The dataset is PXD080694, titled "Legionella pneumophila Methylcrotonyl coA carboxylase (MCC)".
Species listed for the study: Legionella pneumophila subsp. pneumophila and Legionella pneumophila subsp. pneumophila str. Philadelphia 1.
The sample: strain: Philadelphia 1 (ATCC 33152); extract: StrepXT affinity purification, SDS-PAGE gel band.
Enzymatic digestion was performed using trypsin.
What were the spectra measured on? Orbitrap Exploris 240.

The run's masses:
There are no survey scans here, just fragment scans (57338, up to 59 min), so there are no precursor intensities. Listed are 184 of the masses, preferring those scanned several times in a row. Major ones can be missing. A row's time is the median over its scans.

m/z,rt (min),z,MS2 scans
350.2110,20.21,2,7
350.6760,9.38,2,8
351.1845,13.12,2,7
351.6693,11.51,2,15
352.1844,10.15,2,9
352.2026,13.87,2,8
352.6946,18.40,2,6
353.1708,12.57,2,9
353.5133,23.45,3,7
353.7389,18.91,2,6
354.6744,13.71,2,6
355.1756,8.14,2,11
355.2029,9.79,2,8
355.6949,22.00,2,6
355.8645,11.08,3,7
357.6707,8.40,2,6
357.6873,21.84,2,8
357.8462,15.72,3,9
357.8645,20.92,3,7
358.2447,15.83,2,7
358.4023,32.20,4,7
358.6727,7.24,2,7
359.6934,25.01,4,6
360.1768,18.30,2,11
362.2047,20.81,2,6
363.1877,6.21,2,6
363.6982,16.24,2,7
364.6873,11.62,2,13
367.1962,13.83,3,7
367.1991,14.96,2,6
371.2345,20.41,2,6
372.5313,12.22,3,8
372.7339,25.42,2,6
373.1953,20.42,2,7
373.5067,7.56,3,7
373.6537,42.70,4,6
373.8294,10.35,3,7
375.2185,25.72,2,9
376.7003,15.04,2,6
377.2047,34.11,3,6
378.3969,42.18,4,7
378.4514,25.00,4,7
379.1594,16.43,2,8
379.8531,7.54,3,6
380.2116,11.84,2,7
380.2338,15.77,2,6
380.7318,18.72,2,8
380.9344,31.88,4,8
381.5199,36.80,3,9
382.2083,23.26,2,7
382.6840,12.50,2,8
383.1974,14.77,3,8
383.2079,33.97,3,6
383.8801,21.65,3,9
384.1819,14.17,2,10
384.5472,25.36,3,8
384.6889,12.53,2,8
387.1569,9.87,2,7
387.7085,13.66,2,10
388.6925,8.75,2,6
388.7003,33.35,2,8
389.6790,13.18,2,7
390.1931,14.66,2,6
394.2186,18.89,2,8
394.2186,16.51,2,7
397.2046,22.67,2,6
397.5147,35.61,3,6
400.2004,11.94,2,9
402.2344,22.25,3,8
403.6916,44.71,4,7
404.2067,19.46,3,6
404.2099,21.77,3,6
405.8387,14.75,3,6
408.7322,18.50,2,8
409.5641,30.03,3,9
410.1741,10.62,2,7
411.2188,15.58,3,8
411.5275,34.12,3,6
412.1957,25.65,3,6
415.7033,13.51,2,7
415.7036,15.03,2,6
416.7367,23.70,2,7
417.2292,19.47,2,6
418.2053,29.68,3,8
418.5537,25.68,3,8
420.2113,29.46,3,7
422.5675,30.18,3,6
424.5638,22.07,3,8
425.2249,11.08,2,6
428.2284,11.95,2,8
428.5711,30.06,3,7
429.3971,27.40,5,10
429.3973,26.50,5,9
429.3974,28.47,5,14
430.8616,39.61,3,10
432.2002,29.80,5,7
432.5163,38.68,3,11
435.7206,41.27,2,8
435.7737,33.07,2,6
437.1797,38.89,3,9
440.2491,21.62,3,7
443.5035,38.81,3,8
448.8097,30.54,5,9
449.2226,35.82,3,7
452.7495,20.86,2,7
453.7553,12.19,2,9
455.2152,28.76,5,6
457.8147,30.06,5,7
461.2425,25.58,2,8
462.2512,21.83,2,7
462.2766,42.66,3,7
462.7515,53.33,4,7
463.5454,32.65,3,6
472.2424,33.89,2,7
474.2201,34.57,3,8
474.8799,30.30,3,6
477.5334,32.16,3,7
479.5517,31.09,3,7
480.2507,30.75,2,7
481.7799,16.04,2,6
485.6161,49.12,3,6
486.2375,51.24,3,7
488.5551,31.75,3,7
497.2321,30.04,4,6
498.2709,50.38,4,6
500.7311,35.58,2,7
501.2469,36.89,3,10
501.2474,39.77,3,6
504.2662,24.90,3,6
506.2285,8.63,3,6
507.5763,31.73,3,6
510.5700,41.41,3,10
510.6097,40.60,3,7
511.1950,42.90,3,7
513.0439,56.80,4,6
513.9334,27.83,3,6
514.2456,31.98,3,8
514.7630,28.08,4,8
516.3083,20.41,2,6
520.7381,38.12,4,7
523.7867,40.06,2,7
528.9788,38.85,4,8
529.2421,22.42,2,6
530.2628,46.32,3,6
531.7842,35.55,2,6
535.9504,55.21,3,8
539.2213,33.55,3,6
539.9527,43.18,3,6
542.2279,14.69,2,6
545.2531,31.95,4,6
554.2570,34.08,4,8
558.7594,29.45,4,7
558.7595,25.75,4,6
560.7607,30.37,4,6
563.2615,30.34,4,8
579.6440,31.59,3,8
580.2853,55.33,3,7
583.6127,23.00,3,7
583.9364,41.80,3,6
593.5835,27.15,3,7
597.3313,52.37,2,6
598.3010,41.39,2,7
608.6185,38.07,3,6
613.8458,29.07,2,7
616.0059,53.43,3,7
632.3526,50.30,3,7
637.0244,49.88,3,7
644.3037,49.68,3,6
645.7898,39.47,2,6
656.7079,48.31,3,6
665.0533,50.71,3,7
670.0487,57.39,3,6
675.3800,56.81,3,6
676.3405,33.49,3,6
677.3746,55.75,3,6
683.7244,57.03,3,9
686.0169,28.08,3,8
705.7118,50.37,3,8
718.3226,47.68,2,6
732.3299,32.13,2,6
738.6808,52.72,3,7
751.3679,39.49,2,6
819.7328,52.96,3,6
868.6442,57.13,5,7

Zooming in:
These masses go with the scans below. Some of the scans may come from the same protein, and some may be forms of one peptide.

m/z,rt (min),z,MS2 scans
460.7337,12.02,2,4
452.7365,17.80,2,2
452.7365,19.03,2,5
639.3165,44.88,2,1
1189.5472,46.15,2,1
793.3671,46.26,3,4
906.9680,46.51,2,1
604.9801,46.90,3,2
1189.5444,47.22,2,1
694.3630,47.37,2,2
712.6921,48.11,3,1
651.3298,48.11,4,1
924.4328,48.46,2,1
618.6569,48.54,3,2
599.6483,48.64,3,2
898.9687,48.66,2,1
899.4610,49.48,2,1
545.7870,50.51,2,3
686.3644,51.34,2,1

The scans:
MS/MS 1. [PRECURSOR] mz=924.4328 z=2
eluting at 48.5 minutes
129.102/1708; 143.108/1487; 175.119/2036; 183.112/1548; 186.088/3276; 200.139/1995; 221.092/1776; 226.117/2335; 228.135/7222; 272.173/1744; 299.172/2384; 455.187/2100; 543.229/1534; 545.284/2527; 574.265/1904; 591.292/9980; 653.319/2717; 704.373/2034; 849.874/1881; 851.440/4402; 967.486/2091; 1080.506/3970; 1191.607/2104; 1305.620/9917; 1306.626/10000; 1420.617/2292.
Assignment: INAEDPQNDFLPS[+27.9949]FGR
Estimated probability: 85%
Fragment ions: 175.119 y(1), 186.088 internal NA, 200.139 a(2), 226.117 internal PQ, 228.135 b(2), 299.172 b(3), 455.187 internal DPQN, 574.265 y(5)-NH3, 591.292 y(5), 653.319 y(11)++, 704.373 y(6), 851.440 y(7), 1080.506 y(9), 1305.620 y(11), 1306.626 y(11) 13C

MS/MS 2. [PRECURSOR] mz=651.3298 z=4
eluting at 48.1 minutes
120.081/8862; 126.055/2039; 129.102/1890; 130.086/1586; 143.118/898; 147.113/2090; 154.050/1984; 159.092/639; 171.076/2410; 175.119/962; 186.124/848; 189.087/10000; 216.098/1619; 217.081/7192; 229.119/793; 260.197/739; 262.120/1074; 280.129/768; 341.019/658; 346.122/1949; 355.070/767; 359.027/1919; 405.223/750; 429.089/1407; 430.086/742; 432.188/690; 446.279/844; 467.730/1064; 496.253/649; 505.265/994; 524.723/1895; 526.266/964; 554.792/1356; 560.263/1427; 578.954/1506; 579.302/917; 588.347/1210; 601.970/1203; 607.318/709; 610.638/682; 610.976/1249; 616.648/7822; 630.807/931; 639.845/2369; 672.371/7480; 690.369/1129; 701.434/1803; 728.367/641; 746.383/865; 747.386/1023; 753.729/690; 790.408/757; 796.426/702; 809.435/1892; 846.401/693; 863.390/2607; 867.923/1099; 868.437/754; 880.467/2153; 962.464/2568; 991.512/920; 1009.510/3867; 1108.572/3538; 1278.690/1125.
Assignment: SEEFQK[+57.0215]GVFNTGLVEAHPEWLK
Estimated probability: 65%
Fragment ions: 120.081 imm. F, 129.102 y(1)-H2O, 130.086 y(1)-NH3, 147.113 y(1), 159.092 imm. W, 189.087 a(2), 216.098 internal NT, 217.081 b(2), 229.119 internal VE, 260.197 y(2), 262.120 internal FN, 346.122 b(3), 405.223 y(6)++, 446.279 y(3), 496.253 y(8)-H2O++, 505.265 y(8)++, 526.266 internal PEWL, 554.792 y(9)++, 639.845 y(11)++, 672.371 y(5), 690.369 y(12)++, 747.386 y(13)++, 809.435 y(6), 863.390 b(7), 880.467 y(7), 962.464 b(8), 991.512 y(17)++, 1009.510 y(8), 1108.572 y(9), 1278.690 y(11)

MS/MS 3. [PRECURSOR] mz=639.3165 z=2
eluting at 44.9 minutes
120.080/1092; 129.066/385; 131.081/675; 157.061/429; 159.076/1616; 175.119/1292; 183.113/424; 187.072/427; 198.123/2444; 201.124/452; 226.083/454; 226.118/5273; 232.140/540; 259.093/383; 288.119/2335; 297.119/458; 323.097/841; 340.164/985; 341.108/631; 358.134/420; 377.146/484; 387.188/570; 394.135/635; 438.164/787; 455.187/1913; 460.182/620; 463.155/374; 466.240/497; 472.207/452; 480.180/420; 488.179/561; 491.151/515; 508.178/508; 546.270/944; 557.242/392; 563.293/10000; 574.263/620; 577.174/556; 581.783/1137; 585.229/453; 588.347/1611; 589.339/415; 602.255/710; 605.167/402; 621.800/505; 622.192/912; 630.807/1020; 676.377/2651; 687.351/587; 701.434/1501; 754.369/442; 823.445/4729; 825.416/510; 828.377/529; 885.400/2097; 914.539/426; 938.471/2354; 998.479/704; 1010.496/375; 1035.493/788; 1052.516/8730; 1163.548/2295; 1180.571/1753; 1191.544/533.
Assignment: PQNDFLPSFGR
Estimated probability: 99%
Fragment ions: 120.080 imm. F, 175.119 y(1), 198.123 a(2), 226.118 b(2), 232.140 y(2), 340.164 b(3), 358.134 internal QND, 377.146 internal NDF, 438.164 b(4)-NH3, 455.187 b(4), 466.240 y(4), 546.270 y(5)-NH3, 563.293 y(5), 574.263 a(5), 581.783 y(10)-H2O++, 585.229 b(5)-NH3, 602.255 b(5), 630.807 p-NH3++, 676.377 y(6), 823.445 y(7), 938.471 y(8), 1035.493 y(9)-NH3, 1052.516 y(9), 1163.548 y(10)-NH3, 1180.571 y(10)

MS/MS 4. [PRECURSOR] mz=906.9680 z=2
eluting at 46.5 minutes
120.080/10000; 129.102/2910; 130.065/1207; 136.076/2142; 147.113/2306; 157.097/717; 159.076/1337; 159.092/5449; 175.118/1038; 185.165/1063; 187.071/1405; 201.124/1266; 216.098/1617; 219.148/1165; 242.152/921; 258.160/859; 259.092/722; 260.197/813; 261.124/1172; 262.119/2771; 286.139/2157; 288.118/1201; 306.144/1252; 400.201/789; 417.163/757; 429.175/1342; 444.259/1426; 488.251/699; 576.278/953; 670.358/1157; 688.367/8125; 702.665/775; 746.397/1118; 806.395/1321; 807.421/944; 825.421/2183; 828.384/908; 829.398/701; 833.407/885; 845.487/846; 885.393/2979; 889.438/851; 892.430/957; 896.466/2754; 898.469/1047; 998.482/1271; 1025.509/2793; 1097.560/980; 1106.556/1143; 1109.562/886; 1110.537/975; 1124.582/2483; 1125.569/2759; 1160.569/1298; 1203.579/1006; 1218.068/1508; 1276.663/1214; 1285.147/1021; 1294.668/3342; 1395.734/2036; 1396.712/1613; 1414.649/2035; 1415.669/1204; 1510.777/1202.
Assignment: GVFNTGLVEAHPEW[+15.9949]LK
Estimated probability: 60%
Competing matches: GVFNTGLVEAHP[+15.9949]EWLK (confidence 15%)
The site of the modification is ambiguous.
Fragment ions, taking the likeliest candidate: 120.080 imm. F, 129.102 a(2), 147.113 y(1), 157.097 b(2), 159.076 internal TG, 159.092 imm. W, 216.098 internal NT, 260.197 y(2), 262.119 internal FN, 400.201 b(4)-H2O, 429.175 internal PEW[+15.9949], 444.259 y(3)-H2O, 576.278 b(6), 670.358 y(5)-H2O, 688.367 y(5), 746.397 y(13)-H2O++, 807.421 y(6)-H2O, 825.421 y(6), 896.466 y(7), 898.469 p-NH3++, 1025.509 y(8), 1106.556 y(9)-H2O, 1124.582 y(9), 1125.569 b(11), 1276.663 y(11)-H2O, 1294.668 y(11), 1395.734 y(12)

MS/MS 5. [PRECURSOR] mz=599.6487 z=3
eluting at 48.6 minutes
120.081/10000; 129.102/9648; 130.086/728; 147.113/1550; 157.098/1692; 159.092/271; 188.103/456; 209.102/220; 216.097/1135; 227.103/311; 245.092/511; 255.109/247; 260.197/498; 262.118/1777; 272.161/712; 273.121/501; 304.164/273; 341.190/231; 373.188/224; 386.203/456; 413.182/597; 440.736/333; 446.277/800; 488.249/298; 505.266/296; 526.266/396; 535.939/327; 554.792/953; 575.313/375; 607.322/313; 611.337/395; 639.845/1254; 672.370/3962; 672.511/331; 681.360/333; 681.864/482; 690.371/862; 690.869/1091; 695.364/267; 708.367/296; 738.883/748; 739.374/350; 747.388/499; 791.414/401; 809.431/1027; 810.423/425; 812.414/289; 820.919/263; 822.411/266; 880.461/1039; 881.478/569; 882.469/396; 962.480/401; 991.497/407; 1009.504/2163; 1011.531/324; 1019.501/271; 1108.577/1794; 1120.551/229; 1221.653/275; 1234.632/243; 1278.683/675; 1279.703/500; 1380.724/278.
Assignment: GVFNTGLVEAHPEWLK
Estimated probability: 99%
Fragment ions: 120.081 imm. F, 129.102 a(2), 130.086 y(1)-NH3, 147.113 y(1), 157.098 b(2), 159.092 imm. W, 188.103 internal NT-CO, 209.102 internal AH, 216.097 internal NT, 227.103 internal PE, 255.109 internal NTG-H2O, 260.197 y(2), 262.118 internal FN, 272.161 internal TGL, 273.121 internal NTG, 304.164 b(3), 386.203 internal NTGL, 413.182 internal PEW, 440.736 y(7)++, 446.277 y(3), 505.266 y(8)++, 526.266 internal PEWL, 554.792 y(9)++, 575.313 y(4), 611.337 y(10)++, 639.845 y(11)++, 672.370 y(5), 681.360 y(12)-H2O++, 681.864 y(12)-NH3++, 690.371 y(12)++, 690.869 y(12)++ 13C, 738.883 y(13)-NH3++, 747.388 y(13)++, 791.414 y(6)-H2O, 809.431 y(6), 812.414 y(14)-NH3++, 820.919 y(14)++, 880.461 y(7), 991.497 y(8)-H2O, 1009.504 y(8), 1108.577 y(9), 1221.653 y(10), 1278.683 y(11)

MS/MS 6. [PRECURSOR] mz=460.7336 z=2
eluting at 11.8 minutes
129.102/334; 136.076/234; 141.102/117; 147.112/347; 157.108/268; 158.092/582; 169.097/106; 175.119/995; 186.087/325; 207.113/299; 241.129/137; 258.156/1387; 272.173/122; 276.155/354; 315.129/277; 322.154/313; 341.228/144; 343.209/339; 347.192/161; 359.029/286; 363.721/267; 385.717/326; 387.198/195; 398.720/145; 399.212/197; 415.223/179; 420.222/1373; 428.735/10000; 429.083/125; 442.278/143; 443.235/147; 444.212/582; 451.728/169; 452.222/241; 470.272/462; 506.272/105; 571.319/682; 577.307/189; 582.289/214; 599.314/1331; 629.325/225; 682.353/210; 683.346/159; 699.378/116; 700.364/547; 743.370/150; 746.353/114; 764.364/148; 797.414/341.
Assignment: RALEEM[+15.9949]R
Estimated probability: 99%
Fragment ions: 157.108 y(1)-H2O, 158.092 y(1)-NH3, 175.119 y(1), 258.156 y(2)-CH4SO, 322.154 y(2), 341.228 b(3), 387.198 y(3)-CH4SO, 428.735 p-CH4SO++, 442.278 a(4), 451.728 p-H2O++, 452.222 p-NH3++, 470.272 b(4), 571.319 a(5), 582.289 b(5)-NH3, 599.314 b(5), 629.325 y(5)-CH4SO, 682.353 b(6)-CH4SO, 700.364 y(6)-CH4SO, 746.353 b(6), 764.364 y(6)

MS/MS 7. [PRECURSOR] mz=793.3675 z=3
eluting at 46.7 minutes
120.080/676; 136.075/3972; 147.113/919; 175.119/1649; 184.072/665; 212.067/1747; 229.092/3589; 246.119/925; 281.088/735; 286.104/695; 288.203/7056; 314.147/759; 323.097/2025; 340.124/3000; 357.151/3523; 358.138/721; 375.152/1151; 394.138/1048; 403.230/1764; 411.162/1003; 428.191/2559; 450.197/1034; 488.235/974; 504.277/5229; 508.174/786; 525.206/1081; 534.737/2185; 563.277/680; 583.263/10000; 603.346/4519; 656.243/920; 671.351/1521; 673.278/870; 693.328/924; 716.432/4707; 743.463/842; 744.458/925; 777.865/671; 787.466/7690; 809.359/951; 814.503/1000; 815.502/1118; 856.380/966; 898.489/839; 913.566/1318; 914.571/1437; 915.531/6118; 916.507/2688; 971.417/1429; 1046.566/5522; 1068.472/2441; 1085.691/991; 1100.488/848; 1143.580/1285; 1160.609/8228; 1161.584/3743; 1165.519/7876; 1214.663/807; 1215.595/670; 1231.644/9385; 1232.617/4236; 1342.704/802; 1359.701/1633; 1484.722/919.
Assignment: TDSAIYTGYQIPPDYDSLC[+57.0215]AK
Estimated probability: 99%
Fragment ions: 136.075 imm. Y, 147.113 y(1), 286.104 b(3)-H2O, 375.152 b(4), 450.197 internal TGYQ, 488.235 b(5), 534.737 y(9)++, 583.263 y(10)++, 693.328 y(6), 809.359 b(8), 856.380 y(7), 971.417 y(8), 1068.472 y(9), 1100.488 b(10), 1165.519 y(10)

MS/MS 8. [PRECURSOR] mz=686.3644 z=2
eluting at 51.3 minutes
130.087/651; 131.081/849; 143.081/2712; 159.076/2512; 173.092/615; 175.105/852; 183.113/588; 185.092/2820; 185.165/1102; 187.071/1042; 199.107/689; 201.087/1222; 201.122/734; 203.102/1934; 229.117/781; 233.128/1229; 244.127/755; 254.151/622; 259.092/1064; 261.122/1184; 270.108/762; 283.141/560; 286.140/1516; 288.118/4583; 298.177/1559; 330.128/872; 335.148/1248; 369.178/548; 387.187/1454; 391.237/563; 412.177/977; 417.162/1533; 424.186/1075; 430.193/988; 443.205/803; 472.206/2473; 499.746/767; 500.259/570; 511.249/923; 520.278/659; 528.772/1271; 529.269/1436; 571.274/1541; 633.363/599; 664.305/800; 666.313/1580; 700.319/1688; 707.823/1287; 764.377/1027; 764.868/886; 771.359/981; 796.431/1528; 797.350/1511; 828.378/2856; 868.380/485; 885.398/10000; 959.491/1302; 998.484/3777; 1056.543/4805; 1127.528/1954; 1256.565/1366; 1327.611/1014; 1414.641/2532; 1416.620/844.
Assignment: TTIPYYLEMIK
Estimated probability: 99%
Fragment ions: 130.087 y(1)-NH3, 175.105 a(2), 185.092 b(2)-H2O, 203.102 b(2), 298.177 b(3)-H2O, 391.237 y(3), 520.278 y(4), 528.772 y(8)++, 529.269 y(8)++ 13C, 633.363 y(5), 796.431 y(6), 959.491 y(7), 1056.543 y(8)
Probably mixed in: AATGEVISAEELGGAEVHC[+57.0215]R/3 at m/z 686.00, with 143.081 b(2), 244.127 b(3), 335.148 y(2), 430.193 b(5), 472.206 y(3), 571.274 y(4), 700.319 y(5), 771.359 y(6), 828.378 y(7), 885.398 y(8), 998.484 y(9), 1127.528 y(10), 1256.565 y(11), 1327.611 y(12), 1414.641 y(13)

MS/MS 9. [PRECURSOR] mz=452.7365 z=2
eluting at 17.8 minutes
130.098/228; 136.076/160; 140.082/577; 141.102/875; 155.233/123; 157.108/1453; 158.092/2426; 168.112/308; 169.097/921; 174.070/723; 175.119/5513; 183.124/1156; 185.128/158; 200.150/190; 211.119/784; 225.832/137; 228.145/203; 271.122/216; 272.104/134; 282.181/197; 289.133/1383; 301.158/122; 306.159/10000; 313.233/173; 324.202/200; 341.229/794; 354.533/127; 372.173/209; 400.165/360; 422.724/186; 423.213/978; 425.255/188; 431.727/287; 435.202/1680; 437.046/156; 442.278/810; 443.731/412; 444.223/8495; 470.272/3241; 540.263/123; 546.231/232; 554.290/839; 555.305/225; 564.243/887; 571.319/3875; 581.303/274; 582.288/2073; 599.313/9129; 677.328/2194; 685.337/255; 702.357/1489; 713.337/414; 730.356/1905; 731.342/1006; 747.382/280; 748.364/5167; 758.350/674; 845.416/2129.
Compared with scan 6, this peptide measures about 15.99 Da lighter. Recurring here: that scan's b(3), b(4), b(5) and y(1). Moved by the same mass: that scan's b(6) to 730.356, y(2) to 306.159, y(6) to 748.364.
Assignment: RALEEMR
Estimated probability: 99%
Fragment ions: 157.108 y(1)-H2O, 158.092 y(1)-NH3, 175.119 y(1), 185.128 internal AL, 200.150 a(2), 211.119 b(2)-NH3, 228.145 b(2), 289.133 y(2)-NH3, 306.159 y(2), 313.233 a(3), 324.202 b(3)-NH3, 341.229 b(3), 372.173 internal LEE, 435.202 y(3), 442.278 a(4), 443.731 p-H2O++, 444.223 p-NH3++, 470.272 b(4), 546.231 y(4)-H2O, 564.243 y(4), 571.319 a(5), 581.303 b(5)-H2O, 582.288 b(5)-NH3, 599.313 b(5), 677.328 y(5), 702.357 a(6), 730.356 b(6), 731.342 y(6)-NH3, 748.364 y(6)

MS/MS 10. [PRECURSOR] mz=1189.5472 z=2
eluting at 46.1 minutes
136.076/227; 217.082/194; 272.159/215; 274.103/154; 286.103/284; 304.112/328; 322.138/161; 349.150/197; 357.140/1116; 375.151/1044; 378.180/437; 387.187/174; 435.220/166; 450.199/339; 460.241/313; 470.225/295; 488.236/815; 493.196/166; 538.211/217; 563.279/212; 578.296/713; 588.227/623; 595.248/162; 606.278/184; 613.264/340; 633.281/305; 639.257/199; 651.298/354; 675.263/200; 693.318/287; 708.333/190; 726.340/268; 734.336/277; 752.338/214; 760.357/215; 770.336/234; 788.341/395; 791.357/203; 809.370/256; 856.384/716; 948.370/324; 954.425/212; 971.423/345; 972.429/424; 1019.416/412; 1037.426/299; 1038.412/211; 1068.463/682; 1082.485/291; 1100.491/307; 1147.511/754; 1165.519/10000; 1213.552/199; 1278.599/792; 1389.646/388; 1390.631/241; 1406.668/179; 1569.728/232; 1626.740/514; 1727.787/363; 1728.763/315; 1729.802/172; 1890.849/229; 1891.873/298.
The same neutral mass as scan 7, at another charge. Recurring here: scan 7's b(5), b(8), b(10), y(6), y(7), y(8), y(9) and y(10).
Assignment: TDSAIYTGYQIPPDYDSLC[+57.0215]AK
Estimated probability: 99%
Fragment ions: 136.076 imm. Y, 217.082 b(2), 272.159 internal SAI, 274.103 internal DSA, 286.103 b(3)-H2O, 304.112 b(3), 322.138 internal YTG, 349.150 internal GYQ, 357.140 b(4)-H2O, 375.151 b(4), 378.180 y(3), 387.187 internal DSAI, 435.220 internal SAIY, 450.199 internal TGYQ, 460.241 a(5), 470.225 b(5)-H2O, 488.236 b(5), 578.296 y(5), 588.227 internal PPDYD, 633.281 b(6)-H2O, 651.298 b(6), 675.263 internal PPDYDS, 693.318 y(6), 734.336 b(7)-H2O, 752.338 b(7), 791.357 b(8)-H2O, 809.370 b(8), 856.384 y(7), 954.425 b(9)-H2O, 971.423 y(8), 972.429 b(9), 1068.463 y(9), 1082.485 b(10)-H2O, 1100.491 b(10), 1147.511 y(10)-H2O, 1165.519 y(10), 1278.599 y(11), 1390.631 b(13)-NH3, 1406.668 y(12), 1569.728 y(13), 1626.740 y(14), 1727.787 y(15), 1890.849 y(16)

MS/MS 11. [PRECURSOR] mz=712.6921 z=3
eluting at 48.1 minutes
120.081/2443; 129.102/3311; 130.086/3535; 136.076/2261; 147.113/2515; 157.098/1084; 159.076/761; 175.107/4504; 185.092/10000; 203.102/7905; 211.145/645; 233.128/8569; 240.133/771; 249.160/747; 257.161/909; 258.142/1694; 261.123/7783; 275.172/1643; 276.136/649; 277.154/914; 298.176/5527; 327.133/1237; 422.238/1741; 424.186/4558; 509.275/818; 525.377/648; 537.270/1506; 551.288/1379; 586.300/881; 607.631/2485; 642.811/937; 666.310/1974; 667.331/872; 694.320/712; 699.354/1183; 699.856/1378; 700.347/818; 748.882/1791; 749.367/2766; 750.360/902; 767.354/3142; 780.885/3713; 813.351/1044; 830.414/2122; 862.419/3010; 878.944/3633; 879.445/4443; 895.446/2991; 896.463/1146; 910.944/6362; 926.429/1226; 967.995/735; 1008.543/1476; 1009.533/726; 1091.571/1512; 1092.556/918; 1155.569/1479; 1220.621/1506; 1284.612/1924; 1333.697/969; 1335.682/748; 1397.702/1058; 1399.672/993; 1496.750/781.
Relative to scan 8, the neutral mass is about 764.34 Da heavier. Shared peaks include scan 8's b(2). Moved by the same mass, divided by the ion's charge: scan 8's y(3) to 1155.569 (y(9) here), y(4) to 1284.612 (y(10) here), y(5) to 1397.702 (y(11) here), y(8)++ to 910.944 (y(14)++ here).
Assignment: TTIPYYLEM[+15.9949]IKSEEFQK
Estimated probability: 99%
Fragment ions: 120.081 imm. F, 129.102 y(1)-H2O, 130.086 y(1)-NH3, 136.076 imm. Y, 147.113 y(1), 175.107 a(2), 185.092 b(2)-H2O, 203.102 b(2), 211.145 internal IP, 233.128 internal PY-CO, 249.160 internal YL-CO, 257.161 y(2)-H2O, 258.142 y(2)-NH3, 261.123 internal PY, 275.172 y(2), 276.136 internal FQ, 277.154 internal YL, 298.176 b(3)-H2O, 327.133 internal YY, 422.238 y(3), 424.186 internal PYY, 537.270 internal IPYY, 551.288 y(4), 607.631 y(14)+++, 642.811 y(10)++, 666.310 internal PYYLE, 699.354 y(11)++, 699.856 y(11)++ 13C, 748.882 y(12)-CH4SO++, 767.354 y(6), 780.885 y(12)++, 813.351 internal PYYLEM[+15.9949], 830.414 y(13)-CH4SO++, 862.419 y(13)++, 878.944 y(14)-CH4SO++, 879.445 y(14)-CH4SO++ 13C, 895.446 y(7), 910.944 y(14)++, 1008.543 y(8), 1091.571 y(9)-CH4SO, 1155.569 y(9), 1220.621 y(10)-CH4SO, 1284.612 y(10), 1333.697 y(11)-CH4SO, 1397.702 y(11)

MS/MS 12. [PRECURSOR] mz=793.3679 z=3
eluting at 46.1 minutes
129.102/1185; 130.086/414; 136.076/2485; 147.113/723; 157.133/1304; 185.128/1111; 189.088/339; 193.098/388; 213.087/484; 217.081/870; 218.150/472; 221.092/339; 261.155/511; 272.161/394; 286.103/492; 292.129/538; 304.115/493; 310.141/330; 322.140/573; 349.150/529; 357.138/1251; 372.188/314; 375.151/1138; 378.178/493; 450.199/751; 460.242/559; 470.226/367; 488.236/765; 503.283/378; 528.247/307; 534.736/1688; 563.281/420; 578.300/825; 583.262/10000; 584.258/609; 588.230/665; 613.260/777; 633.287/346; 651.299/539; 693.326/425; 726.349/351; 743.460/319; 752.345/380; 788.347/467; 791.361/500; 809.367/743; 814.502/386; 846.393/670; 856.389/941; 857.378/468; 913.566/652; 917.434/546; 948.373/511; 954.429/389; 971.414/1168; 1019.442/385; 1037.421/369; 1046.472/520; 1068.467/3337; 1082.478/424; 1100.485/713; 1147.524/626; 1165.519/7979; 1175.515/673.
Same precursor as scan 7. The peaks in common include that scan's y(1), y(6), y(7), y(8), y(9), y(9)++, y(10) and y(10)++.
Assignment: TDSAIYTGYQIPPDYDSLC[+57.0215]AK
Estimated probability: 99%
Fragment ions: 129.102 y(1)-H2O, 130.086 y(1)-NH3, 136.076 imm. Y, 147.113 y(1), 157.133 internal AI-CO, 185.128 internal AI, 189.088 a(2), 193.098 internal GY-CO, 213.087 internal PD, 217.081 b(2), 218.150 y(2), 221.092 internal GY, 272.161 internal SAI, 286.103 b(3)-H2O, 292.129 internal YQ, 304.115 b(3), 310.141 internal PPD, 322.140 internal YTG, 349.150 internal GYQ, 357.138 b(4)-H2O, 375.151 b(4), 378.178 y(3), 450.199 internal TGYQ, 460.242 a(5), 470.226 b(5)-H2O, 488.236 b(5), 534.736 y(9)++, 578.300 y(5), 583.262 y(10)++, 588.230 internal PPDYD, 633.287 b(6)-H2O, 651.299 b(6), 693.326 y(6), 752.345 b(7), 791.361 b(8)-H2O, 809.367 b(8), 856.389 y(7), 971.414 y(8), 1068.467 y(9), 1082.478 b(10)-H2O, 1100.485 b(10), 1165.519 y(10)

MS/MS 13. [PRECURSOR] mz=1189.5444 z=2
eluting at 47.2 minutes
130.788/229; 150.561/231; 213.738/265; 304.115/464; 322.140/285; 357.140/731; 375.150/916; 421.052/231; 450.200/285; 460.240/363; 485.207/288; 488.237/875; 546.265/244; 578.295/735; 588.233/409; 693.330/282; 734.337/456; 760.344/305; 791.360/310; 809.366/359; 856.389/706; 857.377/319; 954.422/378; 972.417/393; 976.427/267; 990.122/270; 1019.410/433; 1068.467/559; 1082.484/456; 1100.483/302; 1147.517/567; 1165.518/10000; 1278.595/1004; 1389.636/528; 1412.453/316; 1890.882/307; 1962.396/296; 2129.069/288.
The same precursor as scan 10. The peaks in common include that scan's b(10), y(5), y(6), y(7), y(9), y(10), y(11) and y(16).
Assignment: TDSAIYTGYQIPPDYDSLC[+57.0215]AK
Estimated probability: 99%
Fragment ions: 304.115 b(3), 322.140 internal YTG, 357.140 b(4)-H2O, 375.150 b(4), 450.200 internal TGYQ, 460.240 a(5), 488.237 b(5), 578.295 y(5), 588.233 internal PPDYD, 693.330 y(6), 734.337 b(7)-H2O, 791.360 b(8)-H2O, 809.366 b(8), 856.389 y(7), 954.422 b(9)-H2O, 972.417 b(9), 1068.467 y(9), 1082.484 b(10)-H2O, 1100.483 b(10), 1147.517 y(10)-H2O, 1165.518 y(10), 1278.595 y(11), 1389.636 y(12)-NH3, 1890.882 y(16)

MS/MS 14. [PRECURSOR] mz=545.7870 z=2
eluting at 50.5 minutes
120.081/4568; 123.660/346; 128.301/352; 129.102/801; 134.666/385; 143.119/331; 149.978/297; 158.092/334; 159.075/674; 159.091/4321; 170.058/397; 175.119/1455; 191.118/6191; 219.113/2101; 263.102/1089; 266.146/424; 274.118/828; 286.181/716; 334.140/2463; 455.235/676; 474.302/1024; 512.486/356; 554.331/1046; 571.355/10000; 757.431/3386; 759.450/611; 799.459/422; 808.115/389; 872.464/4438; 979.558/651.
Assignment: AFDWPSVLR
Estimated probability: 99%
Fragment ions: 120.081 imm. F, 158.092 y(1)-NH3, 159.091 imm. W, 175.119 y(1), 191.118 a(2), 219.113 b(2), 263.102 internal FD, 286.181 y(5)++, 334.140 b(3), 474.302 y(4), 554.331 y(5)-NH3, 571.355 y(5), 757.431 y(6), 872.464 y(7)

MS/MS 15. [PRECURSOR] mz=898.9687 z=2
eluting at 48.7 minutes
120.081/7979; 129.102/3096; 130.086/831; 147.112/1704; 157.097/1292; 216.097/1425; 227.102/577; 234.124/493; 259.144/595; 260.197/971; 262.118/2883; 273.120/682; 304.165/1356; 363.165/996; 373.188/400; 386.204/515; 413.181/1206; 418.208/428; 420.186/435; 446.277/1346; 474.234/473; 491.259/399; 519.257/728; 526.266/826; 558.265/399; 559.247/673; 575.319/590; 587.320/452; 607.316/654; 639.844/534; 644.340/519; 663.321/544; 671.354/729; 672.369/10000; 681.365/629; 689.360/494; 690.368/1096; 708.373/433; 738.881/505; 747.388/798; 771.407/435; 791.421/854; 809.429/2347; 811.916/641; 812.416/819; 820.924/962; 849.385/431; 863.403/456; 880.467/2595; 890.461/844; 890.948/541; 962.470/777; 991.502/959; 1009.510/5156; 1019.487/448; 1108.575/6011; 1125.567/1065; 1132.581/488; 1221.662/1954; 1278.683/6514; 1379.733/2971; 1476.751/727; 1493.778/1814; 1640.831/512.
The same neutral mass as scan 5, at another charge and at about the same time. Recurring here: scan 5's y(8), y(9), y(10), y(11), y(11)++, y(12)++, y(13)++ and y(14)++.
Assignment: GVFNTGLVEAHPEWLK
Estimated probability: 99%
Fragment ions: 120.081 imm. F, 129.102 a(2), 130.086 y(1)-NH3, 147.112 y(1), 157.097 b(2), 216.097 internal NT, 227.102 internal PE, 234.124 internal FN-CO, 260.197 y(2), 262.118 internal FN, 273.120 internal NTG, 304.165 b(3), 363.165 internal FNT, 386.204 internal NTGL, 413.181 internal PEW, 418.208 b(4), 420.186 internal FNTG, 446.277 y(3), 491.259 a(5), 519.257 b(5), 526.266 internal PEWL, 558.265 b(6)-H2O, 559.247 b(6)-NH3, 575.319 y(4), 639.844 y(11)++, 671.354 b(7)-H2O, 672.369 y(5), 681.365 y(12)-H2O++, 689.360 b(7), 690.368 y(12)++, 738.881 y(13)-NH3++, 747.388 y(13)++, 771.407 b(8)-NH3, 791.421 y(6)-H2O, 809.429 y(6), 811.916 y(14)-H2O++, 812.416 y(14)-NH3++, 820.924 y(14)++, 880.467 y(7), 890.461 p-NH3++, 991.502 y(8)-H2O, 1009.510 y(8), 1108.575 y(9), 1125.567 b(11), 1221.662 y(10), 1278.683 y(11), 1379.733 y(12), 1476.751 y(13)-NH3, 1493.778 y(13), 1640.831 y(14)

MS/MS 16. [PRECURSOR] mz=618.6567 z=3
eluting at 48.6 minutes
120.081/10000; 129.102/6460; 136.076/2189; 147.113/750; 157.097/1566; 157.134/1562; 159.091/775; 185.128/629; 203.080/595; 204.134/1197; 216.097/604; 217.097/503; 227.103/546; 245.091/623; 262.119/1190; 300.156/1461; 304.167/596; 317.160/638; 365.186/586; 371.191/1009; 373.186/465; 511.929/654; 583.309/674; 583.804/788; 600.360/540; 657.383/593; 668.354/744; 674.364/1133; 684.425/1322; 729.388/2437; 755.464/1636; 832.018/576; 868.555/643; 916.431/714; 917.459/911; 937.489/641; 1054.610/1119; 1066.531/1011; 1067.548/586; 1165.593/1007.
Compared with scan 5, the neutral mass is about 57.02 Da heavier. The peaks in common include scan 5's b(2), b(3) and y(1). Moved by the same mass, divided by the ion's charge: scan 5's y(5) to 729.388, y(7) to 937.489, y(8) to 1066.531, y(9) to 1165.593, y(9)++ to 583.309.
Assignment: GVFNTGLVEAHPE[+57.0215]WLK
Estimated probability: 65%
Fragment ions: 120.081 imm. F, 129.102 a(2), 147.113 y(1), 157.097 b(2), 159.091 imm. W, 216.097 internal NT, 262.119 internal FN, 300.156 internal VEA, 304.167 b(3), 583.309 y(9)++, 668.354 y(11)++, 729.388 y(5), 917.459 b(9), 937.489 y(7), 1066.531 y(8), 1165.593 y(9)

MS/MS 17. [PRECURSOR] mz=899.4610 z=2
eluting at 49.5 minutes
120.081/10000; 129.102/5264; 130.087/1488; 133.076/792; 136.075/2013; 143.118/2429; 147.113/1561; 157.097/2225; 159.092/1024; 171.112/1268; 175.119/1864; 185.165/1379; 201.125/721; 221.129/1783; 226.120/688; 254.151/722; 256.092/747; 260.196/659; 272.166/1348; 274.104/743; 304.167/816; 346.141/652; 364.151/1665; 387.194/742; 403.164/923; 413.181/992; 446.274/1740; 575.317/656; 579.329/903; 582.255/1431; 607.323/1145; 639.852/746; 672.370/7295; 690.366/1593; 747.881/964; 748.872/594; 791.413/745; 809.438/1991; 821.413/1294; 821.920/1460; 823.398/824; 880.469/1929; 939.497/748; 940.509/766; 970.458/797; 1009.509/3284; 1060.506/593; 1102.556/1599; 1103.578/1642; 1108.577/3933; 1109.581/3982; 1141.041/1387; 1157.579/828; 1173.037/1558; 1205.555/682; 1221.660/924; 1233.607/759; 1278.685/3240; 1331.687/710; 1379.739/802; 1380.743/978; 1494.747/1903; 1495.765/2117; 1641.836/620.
Compared with scan 5, the neutral mass is about 0.98 Da heavier. Shared peaks include scan 5's y(6), y(7), y(8), y(9), y(10), y(11), y(11)++ and y(12)++. Shifted by that mass, divided by the ion's charge: that scan's y(13)++ to 747.881, y(14)++ to 821.413.
Assignment: GVFN[+0.9840]TGLVEAHPEWLK
Estimated probability: 90%
Fragment ions: 120.081 imm. F, 129.102 a(2), 130.087 y(1)-NH3, 143.118 internal GL-CO, 147.113 y(1), 157.097 b(2), 159.092 imm. W, 171.112 internal GL, 256.092 internal N[+0.9840]TG-H2O, 260.196 y(2), 274.104 internal N[+0.9840]TG, 304.167 b(3), 346.141 internal FN[+0.9840]T-H2O, 364.151 internal FN[+0.9840]T, 413.181 internal PEW, 446.274 y(3), 575.317 y(4), 639.852 y(11)++, 672.370 y(5), 690.366 y(12)++, 747.881 y(13)++, 791.413 y(6)-H2O, 809.438 y(6), 821.413 y(14)++, 821.920 y(14)++ 13C, 880.469 y(7), 1009.509 y(8), 1108.577 y(9), 1109.581 y(9) 13C, 1221.660 y(10), 1278.685 y(11), 1379.739 y(12), 1380.743 y(12) 13C, 1494.747 y(13), 1641.836 y(14)

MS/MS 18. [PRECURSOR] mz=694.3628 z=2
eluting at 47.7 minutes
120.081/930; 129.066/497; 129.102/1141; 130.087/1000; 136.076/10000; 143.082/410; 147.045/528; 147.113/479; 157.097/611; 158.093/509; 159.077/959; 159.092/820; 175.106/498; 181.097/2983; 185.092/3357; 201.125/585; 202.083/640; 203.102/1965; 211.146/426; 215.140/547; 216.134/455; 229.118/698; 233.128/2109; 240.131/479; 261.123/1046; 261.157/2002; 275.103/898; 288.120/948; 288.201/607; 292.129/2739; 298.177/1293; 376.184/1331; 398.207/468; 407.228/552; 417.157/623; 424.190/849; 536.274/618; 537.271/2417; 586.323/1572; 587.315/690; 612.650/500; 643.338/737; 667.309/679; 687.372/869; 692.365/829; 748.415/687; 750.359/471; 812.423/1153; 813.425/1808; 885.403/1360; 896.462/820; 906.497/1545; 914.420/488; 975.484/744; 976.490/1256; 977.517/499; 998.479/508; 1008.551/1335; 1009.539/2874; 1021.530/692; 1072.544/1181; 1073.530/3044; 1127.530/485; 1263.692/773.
Compared with scan 8, the neutral mass is about 16.00 Da heavier. Shared peaks include that scan's b(2). Shifted by that mass: that scan's y(3) to 407.228, y(4) to 536.274, y(6) to 812.423, y(7) to 975.484, y(8) to 1072.544.
Assignment: TTIPYYLEM[+15.9949]IK
Estimated probability: 99%
Fragment ions: 129.102 y(1)-H2O, 130.087 y(1)-NH3, 136.076 imm. Y, 147.113 y(1), 175.106 a(2), 185.092 b(2)-H2O, 203.102 b(2), 298.177 b(3)-H2O, 398.207 y(6)-NH3++, 407.228 y(3), 424.190 internal PYY, 536.274 y(4), 537.271 internal IPYY, 812.423 y(6), 975.484 y(7), 1072.544 y(8)

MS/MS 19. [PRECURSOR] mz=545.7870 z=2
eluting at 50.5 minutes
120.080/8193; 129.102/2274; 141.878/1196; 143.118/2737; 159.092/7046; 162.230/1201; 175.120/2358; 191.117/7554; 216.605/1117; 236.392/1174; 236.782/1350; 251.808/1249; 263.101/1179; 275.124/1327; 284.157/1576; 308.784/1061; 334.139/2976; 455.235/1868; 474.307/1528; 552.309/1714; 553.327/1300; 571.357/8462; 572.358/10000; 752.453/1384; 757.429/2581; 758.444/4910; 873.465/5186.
The same precursor as scan 14 and at about the same time. The peaks in common include that scan's b(3), y(1), y(4), y(5) and y(6).
Assignment: AFDWPSVLR
Estimated probability: 98%
Fragment ions: 120.080 imm. F, 159.092 imm. W, 175.120 y(1), 191.117 a(2), 263.101 internal FD, 334.139 b(3), 474.307 y(4), 571.357 y(5), 757.429 y(6)

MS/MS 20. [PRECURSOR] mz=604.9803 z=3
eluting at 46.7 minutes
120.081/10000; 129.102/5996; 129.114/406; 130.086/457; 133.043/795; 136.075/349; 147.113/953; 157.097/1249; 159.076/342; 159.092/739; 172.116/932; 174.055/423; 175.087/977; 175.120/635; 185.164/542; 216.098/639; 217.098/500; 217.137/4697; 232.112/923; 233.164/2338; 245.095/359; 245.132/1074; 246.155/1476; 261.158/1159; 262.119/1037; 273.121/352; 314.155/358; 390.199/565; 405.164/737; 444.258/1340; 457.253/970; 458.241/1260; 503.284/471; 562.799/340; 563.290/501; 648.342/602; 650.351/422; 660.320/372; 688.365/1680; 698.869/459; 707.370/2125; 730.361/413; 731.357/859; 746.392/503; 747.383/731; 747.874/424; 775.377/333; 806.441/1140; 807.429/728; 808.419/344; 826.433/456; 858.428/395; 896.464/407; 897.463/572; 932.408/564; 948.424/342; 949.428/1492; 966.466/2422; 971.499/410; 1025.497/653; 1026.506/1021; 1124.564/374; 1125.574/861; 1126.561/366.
Assignment: GVFNTGLVEAHPEW[+15.9949]LK
Estimated probability: 30%
Competing matches: GVFNTGLVEAHP[+15.9949]EWLK (confidence 5%)
The site of the modification is ambiguous.
Fragment ions, taking the likeliest candidate: 120.081 imm. F, 129.102 a(2), 130.086 y(1)-NH3, 147.113 y(1), 157.097 b(2), 159.092 imm. W, 273.121 internal NTG, 444.258 y(3)-H2O, 562.799 y(9)++, 563.290 b(11)++, 688.365 y(5), 746.392 y(13)-H2O++, 807.429 y(6)-H2O, 896.464 y(7), 971.499 b(10)-NH3, 1025.497 y(8), 1124.564 y(9), 1125.574 b(11)

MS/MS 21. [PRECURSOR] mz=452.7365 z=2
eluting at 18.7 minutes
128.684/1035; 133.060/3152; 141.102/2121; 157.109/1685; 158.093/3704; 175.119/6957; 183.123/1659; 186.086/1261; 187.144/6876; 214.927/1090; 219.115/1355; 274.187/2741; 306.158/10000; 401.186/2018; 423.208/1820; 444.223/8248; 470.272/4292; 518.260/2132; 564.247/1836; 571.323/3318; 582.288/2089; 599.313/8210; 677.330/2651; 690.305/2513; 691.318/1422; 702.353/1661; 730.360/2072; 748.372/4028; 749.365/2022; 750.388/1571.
Same precursor as scan 9. The peaks in common include that scan's b(4), b(5), b(6), y(1), y(2), y(4), y(5) and y(6).
Assignment: RALEEMR
Estimated probability: 99%
Fragment ions: 157.109 y(1)-H2O, 158.093 y(1)-NH3, 175.119 y(1), 306.158 y(2), 444.223 p-NH3++, 470.272 b(4), 564.247 y(4), 571.323 a(5), 582.288 b(5)-NH3, 599.313 b(5), 677.330 y(5), 730.360 b(6), 748.372 y(6)

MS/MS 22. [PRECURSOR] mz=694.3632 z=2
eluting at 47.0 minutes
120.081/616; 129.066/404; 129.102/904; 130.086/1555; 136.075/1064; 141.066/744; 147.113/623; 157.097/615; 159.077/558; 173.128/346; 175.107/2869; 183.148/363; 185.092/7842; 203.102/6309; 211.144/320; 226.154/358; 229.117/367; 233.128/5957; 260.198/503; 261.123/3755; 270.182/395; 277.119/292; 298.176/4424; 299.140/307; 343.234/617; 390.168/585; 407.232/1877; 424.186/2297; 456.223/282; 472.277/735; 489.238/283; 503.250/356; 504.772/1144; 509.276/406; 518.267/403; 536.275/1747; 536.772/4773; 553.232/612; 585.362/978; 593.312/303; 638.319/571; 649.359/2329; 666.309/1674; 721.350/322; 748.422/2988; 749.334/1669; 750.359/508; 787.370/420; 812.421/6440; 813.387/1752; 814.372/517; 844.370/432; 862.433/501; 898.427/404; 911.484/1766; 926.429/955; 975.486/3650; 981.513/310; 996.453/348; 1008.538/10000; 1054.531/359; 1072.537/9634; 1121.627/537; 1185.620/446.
Same precursor as scan 18. The peaks in common include scan 18's b(2), y(1), y(3), y(4), y(6), y(7) and y(8).
Assignment: TTIPYYLEM[+15.9949]IK
Estimated probability: 99%
Fragment ions: 129.102 y(1)-H2O, 130.086 y(1)-NH3, 136.075 imm. Y, 147.113 y(1), 175.107 a(2), 183.148 internal IP-CO, 185.092 b(2)-H2O, 203.102 b(2), 211.144 internal IP, 233.128 internal PY-CO, 260.198 y(2), 261.123 internal PY, 298.176 b(3)-H2O, 343.234 y(3)-CH4SO, 390.168 internal LEM[+15.9949], 407.232 y(3), 424.186 internal PYY, 472.277 y(4)-CH4SO, 503.250 internal LEM[+15.9949]I, 504.772 y(8)-CH4SO++, 518.267 y(4)-H2O, 536.275 y(4), 536.772 y(8)++, 553.232 internal YLEM[+15.9949], 585.362 y(5)-CH4SO, 593.312 y(9)++, 649.359 y(5), 666.309 internal PYYLE, 721.350 b(6)-H2O, 748.422 y(6)-CH4SO, 812.421 y(6), 911.484 y(7)-CH4SO, 975.486 y(7), 1008.538 y(8)-CH4SO, 1054.531 y(8)-H2O, 1072.537 y(8), 1121.627 y(9)-CH4SO, 1185.620 y(9)

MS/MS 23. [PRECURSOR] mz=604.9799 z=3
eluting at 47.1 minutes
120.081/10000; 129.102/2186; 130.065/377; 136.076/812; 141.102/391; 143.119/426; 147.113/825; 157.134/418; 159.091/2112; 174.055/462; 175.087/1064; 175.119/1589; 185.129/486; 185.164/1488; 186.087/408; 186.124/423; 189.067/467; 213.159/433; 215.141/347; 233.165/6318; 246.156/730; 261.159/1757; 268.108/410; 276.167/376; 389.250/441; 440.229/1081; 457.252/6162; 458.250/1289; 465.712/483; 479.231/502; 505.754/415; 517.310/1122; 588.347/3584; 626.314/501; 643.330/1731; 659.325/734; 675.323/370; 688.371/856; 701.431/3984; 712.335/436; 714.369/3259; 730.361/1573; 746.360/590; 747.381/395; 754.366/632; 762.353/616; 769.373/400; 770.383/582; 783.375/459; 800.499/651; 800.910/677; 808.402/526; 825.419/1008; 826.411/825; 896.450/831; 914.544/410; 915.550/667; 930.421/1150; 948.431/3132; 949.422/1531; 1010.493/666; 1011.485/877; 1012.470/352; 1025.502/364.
Assignment: GVFNTGLVEAHPEW[+15.9949]LK
Estimated probability: 30%
Competing matches: GVFNTGLVEAHP[+15.9949]EWLK (confidence 10%)
The site of the modification is ambiguous.
Fragment ions, taking the likeliest candidate: 120.081 imm. F, 129.102 a(2), 147.113 y(1), 159.091 imm. W, 276.167 a(3), 440.229 y(7)-NH3++, 688.371 y(5), 808.402 y(6)-NH3, 825.419 y(6), 896.450 y(7), 1025.502 y(8)

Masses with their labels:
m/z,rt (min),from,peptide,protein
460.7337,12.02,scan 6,RALEEM[+15.9949]R,Biotin carboxylase (Q5ZS55)
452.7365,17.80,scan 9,RALEEMR,Biotin carboxylase (Q5ZS55)
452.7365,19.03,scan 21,RALEEMR,Biotin carboxylase (Q5ZS55)
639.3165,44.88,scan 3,PQNDFLPSFGR,Biotin carboxylase (Q5ZS55)
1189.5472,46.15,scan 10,TDSAIYTGYQIPPDYDSLC[+57.0215]AK,Biotin carboxylase (Q5ZS55)
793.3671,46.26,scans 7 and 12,TDSAIYTGYQIPPDYDSLC[+57.0215]AK,Biotin carboxylase (Q5ZS55)
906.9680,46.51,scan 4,GVFNTGLVEAHPEW[+15.9949]LK (uncertain),"Biotin carboxylase (Q5ZS55), if the peptide is right"
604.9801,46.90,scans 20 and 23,GVFNTGLVEAHPEW[+15.9949]LK (only a guess),"Biotin carboxylase (Q5ZS55), if the peptide is right"
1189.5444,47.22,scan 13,TDSAIYTGYQIPPDYDSLC[+57.0215]AK,Biotin carboxylase (Q5ZS55)
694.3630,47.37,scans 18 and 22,TTIPYYLEM[+15.9949]IK,Biotin carboxylase (Q5ZS55)
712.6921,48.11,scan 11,TTIPYYLEM[+15.9949]IKSEEFQK,Biotin carboxylase (Q5ZS55)
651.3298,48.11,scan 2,SEEFQK[+57.0215]GVFNTGLVEAHPEWLK (uncertain),"Biotin carboxylase (Q5ZS55), if the peptide is right"
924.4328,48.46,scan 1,INAEDPQNDFLPS[+27.9949]FGR,Biotin carboxylase (Q5ZS55)
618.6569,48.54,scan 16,GVFNTGLVEAHPE[+57.0215]WLK (uncertain),"Biotin carboxylase (Q5ZS55), if the peptide is right"
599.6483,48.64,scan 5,GVFNTGLVEAHPEWLK,Biotin carboxylase (Q5ZS55)
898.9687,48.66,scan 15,GVFNTGLVEAHPEWLK,Biotin carboxylase (Q5ZS55)
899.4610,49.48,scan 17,GVFN[+0.9840]TGLVEAHPEWLK,Biotin carboxylase (Q5ZS55)
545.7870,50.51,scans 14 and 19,AFDWPSVLR,Biotin carboxylase (Q5ZS55)
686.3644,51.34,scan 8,TTIPYYLEMIK,Biotin carboxylase (Q5ZS55)

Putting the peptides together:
- Scans 1, 3, 5, 6, 7, 8, 9, 10, 11, 12, 13, 14, 15, 17, 18, 19, 21 and 22: 8 peptides of Biotin carboxylase (lpg2664, Q5ZS55). These scans cover residues 338-353, 367-387, 392-400, 404-410 and 416-448 of its 471 residues. Scans 2, 4, 16, 20 and 23 may belong here too.